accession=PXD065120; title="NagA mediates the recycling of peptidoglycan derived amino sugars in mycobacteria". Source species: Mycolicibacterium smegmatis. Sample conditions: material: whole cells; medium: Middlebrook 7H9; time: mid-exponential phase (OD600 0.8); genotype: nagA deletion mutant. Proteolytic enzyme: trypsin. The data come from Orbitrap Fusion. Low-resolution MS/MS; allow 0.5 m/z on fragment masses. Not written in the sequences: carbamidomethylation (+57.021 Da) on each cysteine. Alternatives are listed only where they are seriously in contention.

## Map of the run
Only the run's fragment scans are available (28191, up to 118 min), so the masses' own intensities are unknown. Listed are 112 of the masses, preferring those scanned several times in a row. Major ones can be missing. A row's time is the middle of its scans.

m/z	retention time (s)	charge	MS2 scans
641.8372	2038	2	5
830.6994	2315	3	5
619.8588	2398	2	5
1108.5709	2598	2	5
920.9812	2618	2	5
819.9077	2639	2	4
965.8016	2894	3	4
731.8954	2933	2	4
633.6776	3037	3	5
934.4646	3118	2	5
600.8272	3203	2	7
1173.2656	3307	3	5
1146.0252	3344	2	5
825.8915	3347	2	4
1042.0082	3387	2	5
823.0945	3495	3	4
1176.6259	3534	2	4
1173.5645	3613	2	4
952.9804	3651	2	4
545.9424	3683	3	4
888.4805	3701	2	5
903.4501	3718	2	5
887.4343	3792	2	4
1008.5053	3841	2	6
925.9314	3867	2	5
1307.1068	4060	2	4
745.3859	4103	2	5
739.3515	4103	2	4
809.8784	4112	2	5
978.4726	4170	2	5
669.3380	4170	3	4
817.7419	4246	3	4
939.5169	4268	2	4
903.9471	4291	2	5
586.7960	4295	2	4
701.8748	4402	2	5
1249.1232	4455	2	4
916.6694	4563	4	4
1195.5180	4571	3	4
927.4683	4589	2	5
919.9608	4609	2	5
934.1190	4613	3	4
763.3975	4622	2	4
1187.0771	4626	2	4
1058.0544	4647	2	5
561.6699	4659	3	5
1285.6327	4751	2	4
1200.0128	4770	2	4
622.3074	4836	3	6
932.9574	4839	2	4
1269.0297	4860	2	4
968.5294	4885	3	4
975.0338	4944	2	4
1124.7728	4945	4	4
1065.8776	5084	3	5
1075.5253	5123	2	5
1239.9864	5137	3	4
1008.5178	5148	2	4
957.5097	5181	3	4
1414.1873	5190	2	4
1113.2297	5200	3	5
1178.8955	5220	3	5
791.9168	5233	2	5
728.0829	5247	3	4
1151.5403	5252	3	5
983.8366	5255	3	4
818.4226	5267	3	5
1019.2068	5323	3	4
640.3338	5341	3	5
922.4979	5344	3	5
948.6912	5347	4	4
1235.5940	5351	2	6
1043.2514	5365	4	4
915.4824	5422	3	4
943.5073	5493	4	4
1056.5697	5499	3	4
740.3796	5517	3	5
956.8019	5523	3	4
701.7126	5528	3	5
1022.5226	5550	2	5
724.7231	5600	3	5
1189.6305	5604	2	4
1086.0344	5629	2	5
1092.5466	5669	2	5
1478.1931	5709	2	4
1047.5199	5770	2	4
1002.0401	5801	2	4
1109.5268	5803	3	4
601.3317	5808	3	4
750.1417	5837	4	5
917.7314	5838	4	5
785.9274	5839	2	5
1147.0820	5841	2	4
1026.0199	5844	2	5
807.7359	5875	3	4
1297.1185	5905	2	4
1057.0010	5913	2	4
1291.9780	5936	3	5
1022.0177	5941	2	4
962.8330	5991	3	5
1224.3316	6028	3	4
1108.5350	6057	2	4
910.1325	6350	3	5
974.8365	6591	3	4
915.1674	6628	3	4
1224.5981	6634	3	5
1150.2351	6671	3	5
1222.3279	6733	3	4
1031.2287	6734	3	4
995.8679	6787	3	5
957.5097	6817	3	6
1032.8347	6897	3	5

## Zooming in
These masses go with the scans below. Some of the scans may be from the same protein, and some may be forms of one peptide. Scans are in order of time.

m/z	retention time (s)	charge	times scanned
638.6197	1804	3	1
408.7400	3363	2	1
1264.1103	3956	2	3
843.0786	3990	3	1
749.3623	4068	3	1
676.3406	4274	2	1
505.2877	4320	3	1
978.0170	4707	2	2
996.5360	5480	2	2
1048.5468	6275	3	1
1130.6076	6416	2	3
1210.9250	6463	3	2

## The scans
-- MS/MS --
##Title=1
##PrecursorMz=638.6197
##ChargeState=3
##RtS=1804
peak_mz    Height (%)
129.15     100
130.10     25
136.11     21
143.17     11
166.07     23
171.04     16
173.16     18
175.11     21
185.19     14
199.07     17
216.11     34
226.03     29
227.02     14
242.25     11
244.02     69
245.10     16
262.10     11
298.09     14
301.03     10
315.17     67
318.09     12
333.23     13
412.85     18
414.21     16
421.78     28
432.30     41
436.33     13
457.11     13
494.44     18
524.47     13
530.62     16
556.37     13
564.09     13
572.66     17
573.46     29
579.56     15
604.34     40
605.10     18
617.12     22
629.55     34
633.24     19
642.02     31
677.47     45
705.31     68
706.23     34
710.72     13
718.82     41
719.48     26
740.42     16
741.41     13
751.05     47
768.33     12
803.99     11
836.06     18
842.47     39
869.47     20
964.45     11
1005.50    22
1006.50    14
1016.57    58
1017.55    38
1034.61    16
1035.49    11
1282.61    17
Annotation:
| m/z | ion |
|---|---|
| 244.02 | b2 |
| 705.31 | y7 |
| 315.17 | b3 |
| 751.05 | y14++ |
| 677.47 | y13++ |
| 432.30 | y4 |
| 604.34 | y6 |
| 842.47 | y8 |
| 216.11 | a2 |
| 706.23 | y7 isotope |
| 642.02 | y12++ |
| 226.03 | b2-H2O |
| 421.78 | y8++ |
| 1005.50 | y9 |
| 136.11 | immonium Y |
| 175.11 | y1 |
| 494.44 | y9-H2O++ |
| 836.06 | y16++ |
| 1282.61 | y12 |
| 414.21 | b4 |
| 1006.50 | y9 isotope |
| 298.09 | b3-NH3 |
| 333.23 | y3 |
| 262.10 | y2 |
Proposed peptide: NEAVM(ox)AGGYYHTGDVASR (0.99)

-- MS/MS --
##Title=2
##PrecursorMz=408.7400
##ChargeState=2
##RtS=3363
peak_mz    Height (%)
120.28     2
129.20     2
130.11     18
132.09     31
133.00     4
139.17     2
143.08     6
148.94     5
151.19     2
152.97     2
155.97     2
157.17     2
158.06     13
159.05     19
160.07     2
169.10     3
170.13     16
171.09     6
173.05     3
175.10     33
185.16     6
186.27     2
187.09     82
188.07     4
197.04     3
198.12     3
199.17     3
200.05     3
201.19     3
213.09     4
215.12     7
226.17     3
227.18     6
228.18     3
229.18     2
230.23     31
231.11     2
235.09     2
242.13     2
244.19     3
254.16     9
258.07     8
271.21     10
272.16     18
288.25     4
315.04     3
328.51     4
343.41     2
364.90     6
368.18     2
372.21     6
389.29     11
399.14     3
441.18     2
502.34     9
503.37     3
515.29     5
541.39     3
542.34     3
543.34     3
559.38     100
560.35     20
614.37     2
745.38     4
Annotation:
| m/z | ion |
|---|---|
| 559.38 | y5 |
| 175.10 | y1 |
| 230.23 | a2 |
| 560.35 | y5 isotope |
| 159.05 | immonium W |
| 158.06 | y1-NH3 |
| 389.29 | y3 |
| 271.21 | y2-NH3 or y5-H2O++ |
| 502.34 | y4 |
| 258.07 | b2 |
| 372.21 | y3-NH3 |
| 745.38 | y6 |
| 288.25 | y2 |
| 542.34 | y5-NH3 |
| 541.39 | y5-H2O |
| 503.37 | y4 isotope |
Proposed peptide: AWGLTIR (0.99)

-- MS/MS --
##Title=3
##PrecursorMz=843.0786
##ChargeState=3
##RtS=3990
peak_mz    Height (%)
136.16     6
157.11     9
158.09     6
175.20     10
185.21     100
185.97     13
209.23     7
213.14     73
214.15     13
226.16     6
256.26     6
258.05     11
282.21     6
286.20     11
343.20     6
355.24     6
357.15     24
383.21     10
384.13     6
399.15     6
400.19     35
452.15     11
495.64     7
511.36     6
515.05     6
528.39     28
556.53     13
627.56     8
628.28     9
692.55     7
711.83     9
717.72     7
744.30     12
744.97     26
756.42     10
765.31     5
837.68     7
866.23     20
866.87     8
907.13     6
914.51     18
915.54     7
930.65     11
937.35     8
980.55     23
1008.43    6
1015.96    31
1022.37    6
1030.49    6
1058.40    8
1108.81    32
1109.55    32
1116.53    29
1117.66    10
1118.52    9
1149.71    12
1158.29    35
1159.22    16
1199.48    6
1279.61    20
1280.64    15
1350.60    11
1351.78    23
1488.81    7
Annotation:
| m/z | ion |
|---|---|
| 185.21 | a2 |
| 213.14 | b2 |
| 400.19 | y3 |
| 1158.29 | y21++ |
| 1108.81 | y20++ |
| 1015.96 | y18++ |
| 1116.53 | y10 |
| 528.39 | y4 |
| 1279.61 | y11 |
| 866.23 | y15++ |
| 914.51 | y8 |
| 1280.64 | y11 isotope |
| 744.30 | y13++ |
| 930.65 | y16++ |
| 1350.60 | y12 |
| 286.20 | y2-NH3 |
| 1117.66 | y10 isotope |
| 756.42 | y6 |
| 175.20 | y1 |
| 383.21 | y3-NH3 |
| 157.11 | y1-H2O |
| 627.56 | y5 |
| 915.54 | y8 isotope |
| 511.36 | y4-NH3 |
| 136.16 | immonium Y |
Proposed peptide: IVVGEAVEGWHAYSDASEVQPQR (0.99)

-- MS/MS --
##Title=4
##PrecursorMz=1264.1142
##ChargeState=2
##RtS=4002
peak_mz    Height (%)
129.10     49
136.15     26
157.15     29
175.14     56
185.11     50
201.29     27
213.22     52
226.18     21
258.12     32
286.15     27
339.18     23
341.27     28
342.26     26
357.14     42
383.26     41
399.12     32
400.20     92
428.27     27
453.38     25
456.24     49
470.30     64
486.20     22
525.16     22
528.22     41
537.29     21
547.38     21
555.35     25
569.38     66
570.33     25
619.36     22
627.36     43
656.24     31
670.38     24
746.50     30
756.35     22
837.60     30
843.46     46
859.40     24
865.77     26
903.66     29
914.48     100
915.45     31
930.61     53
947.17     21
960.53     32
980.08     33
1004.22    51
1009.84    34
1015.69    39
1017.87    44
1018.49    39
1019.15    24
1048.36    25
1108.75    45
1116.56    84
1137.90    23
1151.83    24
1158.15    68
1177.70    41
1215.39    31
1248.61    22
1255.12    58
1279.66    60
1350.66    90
The same neutral mass as scan 3, in a different charge state and at about the same time. Shared peaks include scan 3's y8, y10, y11, y12, y16++, y18++, y20++ and y21++.
Annotation:
| m/z | ion |
|---|---|
| 914.48 | y8 |
| 400.20 | y3 |
| 1350.66 | y12 |
| 1116.56 | y10 |
| 1158.15 | y21++ |
| 569.38 | b6 |
| 470.30 | a5 |
| 1279.66 | y11 |
| 1255.12 | precursor-H2O++ |
| 175.14 | y1 |
| 930.61 | y16++ |
| 213.22 | b2 |
| 185.11 | a2 |
| 843.46 | y7 |
| 1108.75 | y20++ |
| 627.36 | y5 |
| 1177.70 | b11 |
| 528.22 | y4 |
| 1015.69 | y18++ |
| 980.08 | y17++ |
| 915.45 | y8 isotope |
| 837.60 | y14++ |
| 157.15 | y1-H2O |
| 341.27 | a4 |
| 286.15 | y2-NH3 |
| 136.15 | immonium Y |
| 570.33 | b6 isotope |
| 1248.61 | b12 |
| 756.35 | y6 |
Proposed peptide: IVVGEAVEGWHAYSDASEVQPQR (0.99)

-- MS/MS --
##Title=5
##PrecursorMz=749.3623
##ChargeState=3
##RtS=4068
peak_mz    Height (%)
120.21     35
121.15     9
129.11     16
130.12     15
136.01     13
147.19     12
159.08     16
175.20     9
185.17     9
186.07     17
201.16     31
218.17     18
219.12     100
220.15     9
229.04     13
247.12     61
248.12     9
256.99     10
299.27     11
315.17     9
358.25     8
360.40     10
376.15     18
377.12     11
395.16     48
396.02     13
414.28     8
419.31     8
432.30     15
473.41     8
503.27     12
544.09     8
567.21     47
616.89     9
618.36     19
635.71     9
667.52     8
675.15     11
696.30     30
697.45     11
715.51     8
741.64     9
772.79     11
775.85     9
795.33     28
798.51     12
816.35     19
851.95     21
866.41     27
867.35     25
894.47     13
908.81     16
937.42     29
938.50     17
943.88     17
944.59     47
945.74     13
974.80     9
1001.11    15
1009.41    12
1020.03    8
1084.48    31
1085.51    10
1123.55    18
Annotation:
| m/z | ion |
|---|---|
| 219.12 | a2 |
| 247.12 | b2 |
| 395.16 | y3 |
| 567.21 | y5 |
| 120.21 | immonium F |
| 1084.48 | y10 |
| 696.30 | y6 |
| 937.42 | y9 |
| 795.33 | y7 |
| 866.41 | y8 |
| 816.35 | y15++ |
| 943.88 | y18++ |
| 938.50 | y9 isotope |
| 396.02 | y3 isotope |
| 136.01 | immonium Y |
| 772.79 | y14++ |
| 697.45 | y6 isotope |
| 1085.51 | y10 isotope |
| 175.20 | y1 |
| 775.85 | b15++ |
| 414.28 | b4-NH3 |
| 544.09 | y15+++ |
Proposed peptide: FVIANASDTDKFAAVEGDYGR (0.99)

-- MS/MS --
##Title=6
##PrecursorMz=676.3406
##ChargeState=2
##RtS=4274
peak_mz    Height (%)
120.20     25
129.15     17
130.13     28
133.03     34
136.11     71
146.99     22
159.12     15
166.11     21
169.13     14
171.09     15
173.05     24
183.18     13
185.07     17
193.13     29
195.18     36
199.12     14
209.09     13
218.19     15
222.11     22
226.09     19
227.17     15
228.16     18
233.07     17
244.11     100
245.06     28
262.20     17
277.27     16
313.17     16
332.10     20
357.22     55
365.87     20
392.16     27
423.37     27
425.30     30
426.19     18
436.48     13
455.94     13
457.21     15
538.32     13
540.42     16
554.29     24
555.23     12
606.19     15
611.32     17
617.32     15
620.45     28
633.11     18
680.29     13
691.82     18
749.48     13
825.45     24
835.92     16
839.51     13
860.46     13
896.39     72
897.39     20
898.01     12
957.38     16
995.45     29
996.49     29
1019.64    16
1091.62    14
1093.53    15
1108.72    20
Annotation:
| m/z | ion |
|---|---|
| 244.11 | b2 |
| 896.39 | y8 |
| 136.11 | immonium Y |
| 357.22 | b3 |
| 425.30 | y3 |
| 995.45 | y9 |
| 130.13 | y1-NH3 |
| 825.45 | y7 |
| 146.99 | y1 |
| 897.39 | y8 isotope |
| 1108.72 | y10 |
| 226.09 | b2-H2O |
| 262.20 | y2 |
| 129.15 | y1-H2O |
| 611.32 | y5 |
| 540.42 | y4 |
| 1091.62 | y10-NH3 |
Proposed peptide: DQLVATIADYDK (0.99)

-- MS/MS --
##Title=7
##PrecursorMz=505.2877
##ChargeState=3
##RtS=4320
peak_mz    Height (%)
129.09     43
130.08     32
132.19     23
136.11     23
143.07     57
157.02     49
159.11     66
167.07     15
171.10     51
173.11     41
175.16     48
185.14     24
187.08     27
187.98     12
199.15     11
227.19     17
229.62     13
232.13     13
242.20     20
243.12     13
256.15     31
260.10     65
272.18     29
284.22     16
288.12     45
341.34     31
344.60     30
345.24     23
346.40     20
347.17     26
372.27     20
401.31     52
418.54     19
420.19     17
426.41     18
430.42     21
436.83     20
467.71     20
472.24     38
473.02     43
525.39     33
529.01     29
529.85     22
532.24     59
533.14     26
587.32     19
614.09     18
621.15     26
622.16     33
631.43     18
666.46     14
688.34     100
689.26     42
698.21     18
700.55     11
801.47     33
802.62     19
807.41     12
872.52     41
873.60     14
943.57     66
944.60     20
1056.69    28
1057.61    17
Annotation:
| m/z | ion |
|---|---|
| 688.34 | y7 |
| 159.11 | immonium W |
| 943.57 | y10 |
| 532.24 | y5 |
| 143.07 | a2 |
| 401.31 | y8++ |
| 171.10 | b2 |
| 157.02 | y1-H2O |
| 175.16 | y1 |
| 689.26 | y7 isotope |
| 872.52 | y9 |
| 472.24 | y10++ |
| 622.16 | y12++ |
| 801.47 | y8 |
| 344.60 | y7++ |
| 529.01 | y11++ |
| 272.18 | b3 |
| 1056.69 | y11 |
| 347.17 | y3 |
| 533.14 | y5 isotope |
| 436.83 | y9++ |
| 944.60 | y10 isotope |
| 802.62 | y8 isotope |
| 631.43 | y6 |
| 1057.61 | y11 isotope |
| 873.60 | y9 isotope |
Proposed peptide: VATWLAALGVGKGDR (0.99)

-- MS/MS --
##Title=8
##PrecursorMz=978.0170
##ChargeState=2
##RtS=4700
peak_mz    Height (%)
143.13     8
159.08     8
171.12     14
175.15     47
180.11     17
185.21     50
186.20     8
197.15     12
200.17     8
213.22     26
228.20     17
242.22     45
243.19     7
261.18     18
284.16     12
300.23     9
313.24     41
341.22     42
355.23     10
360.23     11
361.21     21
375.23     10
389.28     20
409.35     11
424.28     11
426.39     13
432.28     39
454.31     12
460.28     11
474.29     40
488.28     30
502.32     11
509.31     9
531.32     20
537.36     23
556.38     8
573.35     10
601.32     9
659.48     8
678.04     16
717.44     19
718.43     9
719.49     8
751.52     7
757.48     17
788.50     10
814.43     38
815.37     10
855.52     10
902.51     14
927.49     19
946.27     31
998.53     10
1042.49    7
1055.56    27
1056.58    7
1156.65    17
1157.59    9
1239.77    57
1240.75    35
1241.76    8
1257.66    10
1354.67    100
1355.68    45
Annotation:
| m/z | ion |
|---|---|
| 1354.67 | y14 |
| 175.15 | y1 |
| 1355.68 | y14 isotope |
| 242.22 | b3 |
| 341.22 | b4 |
| 313.24 | a4 |
| 474.29 | y4 |
| 814.43 | y8 |
| 1055.56 | y11 |
| 361.21 | y3 |
| 927.49 | y9 |
| 1156.65 | y12 |
| 757.48 | y7 |
| 678.04 | y14++ |
| 171.12 | b2 |
| 426.39 | a5 |
| 454.31 | b5 |
| 573.35 | a6 |
| 1257.66 | y13 |
| 815.37 | y8 isotope |
| 998.53 | y10 |
| 1157.59 | y12 isotope |
| 601.32 | b6 |
| 143.13 | a2 |
| 1056.58 | y11 isotope |
| 751.52 | y15++ |
Proposed peptide: LGAVIM(ox)PTTGALGPADLADR (0.99)

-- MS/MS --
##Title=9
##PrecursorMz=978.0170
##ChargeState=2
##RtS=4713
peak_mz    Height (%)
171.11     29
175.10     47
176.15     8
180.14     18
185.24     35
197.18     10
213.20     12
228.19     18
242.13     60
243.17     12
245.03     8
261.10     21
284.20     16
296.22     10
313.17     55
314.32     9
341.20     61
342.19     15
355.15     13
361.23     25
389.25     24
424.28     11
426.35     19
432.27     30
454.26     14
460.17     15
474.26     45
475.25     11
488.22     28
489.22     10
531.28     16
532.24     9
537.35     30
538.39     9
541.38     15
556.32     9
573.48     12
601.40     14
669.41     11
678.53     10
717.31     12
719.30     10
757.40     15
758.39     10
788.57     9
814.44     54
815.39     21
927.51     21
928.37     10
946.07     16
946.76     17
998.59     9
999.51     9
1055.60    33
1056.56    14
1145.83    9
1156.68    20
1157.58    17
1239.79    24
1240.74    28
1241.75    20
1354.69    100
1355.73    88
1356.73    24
Same precursor as scan 8 and at about the same time. Recurring here: scan 8's y4, y7, y8, y9, y10, y11, y12 and y14.
Annotation:
| m/z | ion |
|---|---|
| 1354.69 | y14 |
| 1355.73 | y14 isotope |
| 341.20 | b4 |
| 242.13 | b3 |
| 313.17 | a4 |
| 814.44 | y8 |
| 175.10 | y1 |
| 474.26 | y4 |
| 1055.60 | y11 |
| 171.11 | b2 |
| 361.23 | y3 |
| 815.39 | y8 isotope |
| 927.51 | y9 |
| 1156.68 | y12 |
| 426.35 | a5 |
| 1157.58 | y12 isotope |
| 757.40 | y7 |
| 1056.56 | y11 isotope |
| 601.40 | b6 |
| 454.26 | b5 |
| 475.25 | y4 isotope |
| 928.37 | y9 isotope |
| 998.59 | y10 |
Proposed peptide: LGAVIM(ox)PTTGALGPADLADR (0.99)

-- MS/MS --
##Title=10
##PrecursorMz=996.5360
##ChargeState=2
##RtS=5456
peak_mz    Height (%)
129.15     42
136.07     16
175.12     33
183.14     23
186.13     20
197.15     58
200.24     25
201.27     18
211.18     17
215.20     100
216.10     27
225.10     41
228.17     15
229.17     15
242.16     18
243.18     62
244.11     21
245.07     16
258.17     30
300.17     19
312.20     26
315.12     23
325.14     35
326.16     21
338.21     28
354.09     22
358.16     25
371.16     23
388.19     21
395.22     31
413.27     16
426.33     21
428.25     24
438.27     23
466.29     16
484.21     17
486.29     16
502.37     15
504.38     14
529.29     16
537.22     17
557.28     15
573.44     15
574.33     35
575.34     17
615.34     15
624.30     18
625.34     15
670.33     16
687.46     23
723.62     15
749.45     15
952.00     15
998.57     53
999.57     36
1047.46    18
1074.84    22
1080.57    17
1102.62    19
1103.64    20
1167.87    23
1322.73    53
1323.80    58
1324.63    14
Annotation:
| m/z | ion |
|---|---|
| 215.20 | a2 |
| 243.18 | b2 |
| 1322.73 | y12 |
| 998.57 | y9 |
| 129.15 | y1-H2O |
| 225.10 | b2-H2O |
| 999.57 | y9 isotope |
| 574.33 | y5 |
| 395.22 | b4-H2O |
| 258.17 | y2-H2O |
| 338.21 | b3-H2O |
| 687.46 | y6 |
| 575.34 | y5 isotope |
| 484.21 | b5 |
| 486.29 | y4-NH3 |
| 670.33 | b7 |
| 413.27 | b4 |
| 466.29 | b5-H2O |
| 557.28 | y5-NH3 or y10++ |
| 749.45 | b8-H2O |
Proposed peptide: EILGAGEPLNPDVIAQVEK (0.90)

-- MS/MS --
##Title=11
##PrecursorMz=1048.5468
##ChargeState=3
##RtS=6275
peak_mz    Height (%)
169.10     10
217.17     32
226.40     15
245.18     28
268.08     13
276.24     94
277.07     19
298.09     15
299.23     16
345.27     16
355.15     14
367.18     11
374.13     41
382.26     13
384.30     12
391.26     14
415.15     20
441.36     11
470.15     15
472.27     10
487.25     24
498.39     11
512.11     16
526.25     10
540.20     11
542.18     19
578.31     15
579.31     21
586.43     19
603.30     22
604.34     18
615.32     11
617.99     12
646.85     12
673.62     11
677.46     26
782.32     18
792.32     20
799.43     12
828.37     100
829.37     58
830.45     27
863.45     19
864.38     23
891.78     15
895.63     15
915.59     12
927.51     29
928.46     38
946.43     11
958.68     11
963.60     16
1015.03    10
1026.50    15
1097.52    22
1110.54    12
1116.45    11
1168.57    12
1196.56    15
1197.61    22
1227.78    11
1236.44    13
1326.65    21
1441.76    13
Annotation:
| m/z | ion |
|---|---|
| 828.37 | y7 |
| 276.24 | y2 |
| 829.37 | y7 isotope |
| 374.13 | y3-NH3 |
| 927.51 | y8 |
| 1097.52 | y10 |
| 603.30 | y5 |
| 1026.50 | y9 |
| 391.26 | y3 |
| 1236.44 | y23++ |
| 1168.57 | y11 |
| 169.10 | b2-H2O |
| 1015.03 | b19-H2O++ |
Proposed peptide: VSPFELESVLIEHPAVVEAAVVPQPDDTR (0.90)

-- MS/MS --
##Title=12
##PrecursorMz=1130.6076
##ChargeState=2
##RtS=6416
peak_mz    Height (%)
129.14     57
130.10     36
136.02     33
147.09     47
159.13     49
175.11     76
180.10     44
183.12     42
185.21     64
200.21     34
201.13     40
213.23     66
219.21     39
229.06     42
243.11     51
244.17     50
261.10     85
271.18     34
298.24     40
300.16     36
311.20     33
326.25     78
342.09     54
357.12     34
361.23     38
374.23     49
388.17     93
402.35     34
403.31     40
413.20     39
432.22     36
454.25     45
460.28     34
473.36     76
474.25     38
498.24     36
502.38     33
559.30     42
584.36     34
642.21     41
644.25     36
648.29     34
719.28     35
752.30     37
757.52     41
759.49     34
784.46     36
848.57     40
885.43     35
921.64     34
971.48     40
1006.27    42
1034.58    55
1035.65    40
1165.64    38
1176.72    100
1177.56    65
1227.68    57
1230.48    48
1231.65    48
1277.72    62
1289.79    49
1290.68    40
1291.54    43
Annotation:
| m/z | ion |
|---|---|
| 388.17 | y4 |
| 326.25 | b3 |
| 473.36 | b4 |
| 213.23 | b2 |
| 185.21 | a2 |
| 129.14 | y1-H2O |
| 1034.58 | y9 |
| 159.13 | immonium W |
| 147.09 | y1 |
| 757.52 | b7 |
| 298.24 | a3 |
| 1035.65 | y9 isotope |
| 848.57 | y8 |
| 885.43 | b8 |
| 200.21 | y2-H2O |
| 648.29 | y6 |
Proposed peptide: VILM(ox)LGNQVELWEAM(ox)LGIAK (0.99)

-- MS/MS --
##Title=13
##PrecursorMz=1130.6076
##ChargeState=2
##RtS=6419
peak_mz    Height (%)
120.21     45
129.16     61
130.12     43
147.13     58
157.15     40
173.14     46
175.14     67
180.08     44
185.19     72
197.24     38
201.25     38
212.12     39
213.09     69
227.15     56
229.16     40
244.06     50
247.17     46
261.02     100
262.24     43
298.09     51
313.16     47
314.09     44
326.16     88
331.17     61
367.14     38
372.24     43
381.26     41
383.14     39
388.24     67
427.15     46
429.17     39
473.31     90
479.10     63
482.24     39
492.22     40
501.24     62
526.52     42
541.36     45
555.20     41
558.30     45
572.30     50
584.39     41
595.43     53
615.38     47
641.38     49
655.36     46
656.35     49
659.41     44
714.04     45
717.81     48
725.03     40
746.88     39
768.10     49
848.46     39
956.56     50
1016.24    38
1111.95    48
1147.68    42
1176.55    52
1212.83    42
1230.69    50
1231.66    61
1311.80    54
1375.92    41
Same precursor as scan 12 and at about the same time. The peaks in common include that scan's b2, b3, b4, y1, y4 and y8.
Annotation:
| m/z | ion |
|---|---|
| 473.31 | b4 |
| 326.16 | b3 |
| 185.19 | a2 |
| 213.09 | b2 |
| 388.24 | y4 |
| 501.24 | y5 |
| 331.17 | y3 |
| 147.13 | y1 |
| 298.09 | a3 |
| 313.16 | y3-H2O |
| 1147.68 | y10 |
| 848.46 | y8 |
Proposed peptide: VILM(ox)LGNQVELWEAM(ox)LGIAK (0.99)

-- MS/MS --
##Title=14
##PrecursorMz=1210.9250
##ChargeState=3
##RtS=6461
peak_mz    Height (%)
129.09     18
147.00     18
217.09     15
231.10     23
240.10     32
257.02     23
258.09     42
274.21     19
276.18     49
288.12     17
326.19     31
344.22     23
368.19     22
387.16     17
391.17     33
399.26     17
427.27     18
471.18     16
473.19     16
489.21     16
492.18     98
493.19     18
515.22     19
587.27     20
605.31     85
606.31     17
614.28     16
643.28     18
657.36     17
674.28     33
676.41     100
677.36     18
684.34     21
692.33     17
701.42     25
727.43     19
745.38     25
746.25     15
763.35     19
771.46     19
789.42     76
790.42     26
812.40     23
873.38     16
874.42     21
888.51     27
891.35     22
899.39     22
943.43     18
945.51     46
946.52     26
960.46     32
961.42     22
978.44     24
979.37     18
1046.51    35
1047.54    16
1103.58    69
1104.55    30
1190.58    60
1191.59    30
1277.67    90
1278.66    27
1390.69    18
Annotation:
| m/z | ion |
|---|---|
| 1277.67 | b12 |
| 1278.66 | b12 isotope |
| 701.42 | a8 |
| 344.22 | y3-NH3 |
| 812.40 | y15++ |
| 587.27 | b6 |
| 288.12 | b3 |
Proposed peptide: GTEGELAAYTRQFIADAAAAAQHCPLVDSLAADAR (0.50)

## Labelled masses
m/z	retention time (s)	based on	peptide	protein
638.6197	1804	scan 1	NEAVM(ox)AGGYYHTGDVASR	AMP-dependent synthetase and ligase (A0R3Z5)
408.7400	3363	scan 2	AWGLTIR	AMP-dependent synthetase and ligase (A0R3Z5)
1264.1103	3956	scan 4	IVVGEAVEGWHAYSDASEVQPQR	AMP-dependent synthetase and ligase (A0R3Z5)
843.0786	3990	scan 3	IVVGEAVEGWHAYSDASEVQPQR	AMP-dependent synthetase and ligase (A0R3Z5)
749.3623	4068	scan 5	FVIANASDTDKFAAVEGDYGR	AMP-dependent synthetase and ligase (A0R3Z5)
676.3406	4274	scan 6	DQLVATIADYDK	AMP-dependent synthetase and ligase (A0R3Z5)
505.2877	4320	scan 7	VATWLAALGVGKGDR	AMP-dependent synthetase and ligase (A0R3Z5)
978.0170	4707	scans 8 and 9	LGAVIM(ox)PTTGALGPADLADR	AMP-dependent synthetase and ligase (A0R3Z5)
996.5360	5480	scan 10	EILGAGEPLNPDVIAQVEK	AMP-dependent synthetase and ligase (A0R3Z5)
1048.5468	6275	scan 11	VSPFELESVLIEHPAVVEAAVVPQPDDTR	AMP-dependent synthetase and ligase (A0R3Z5)
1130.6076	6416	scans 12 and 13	VILM(ox)LGNQVELWEAM(ox)LGIAK	AMP-dependent synthetase and ligase (A0R3Z5)
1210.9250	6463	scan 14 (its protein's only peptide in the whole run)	GTEGELAAYTRQFIADAAAAAQHCPLVDSLAADAR (only a guess)	amidase (A0QQN6), if the peptide is right (rests on one peptide)

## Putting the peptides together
- Scans 1, 2, 3, 4, 5, 6, 7, 8, 9, 10, 11, 12 and 13: 10 peptides of AMP-dependent synthetase and ligase (MSMEG_5650, A0R3Z5). These scans cover residues 13-24, 81-135, 143-186, 313-338, 410-427 and 450-478 of its 562 residues.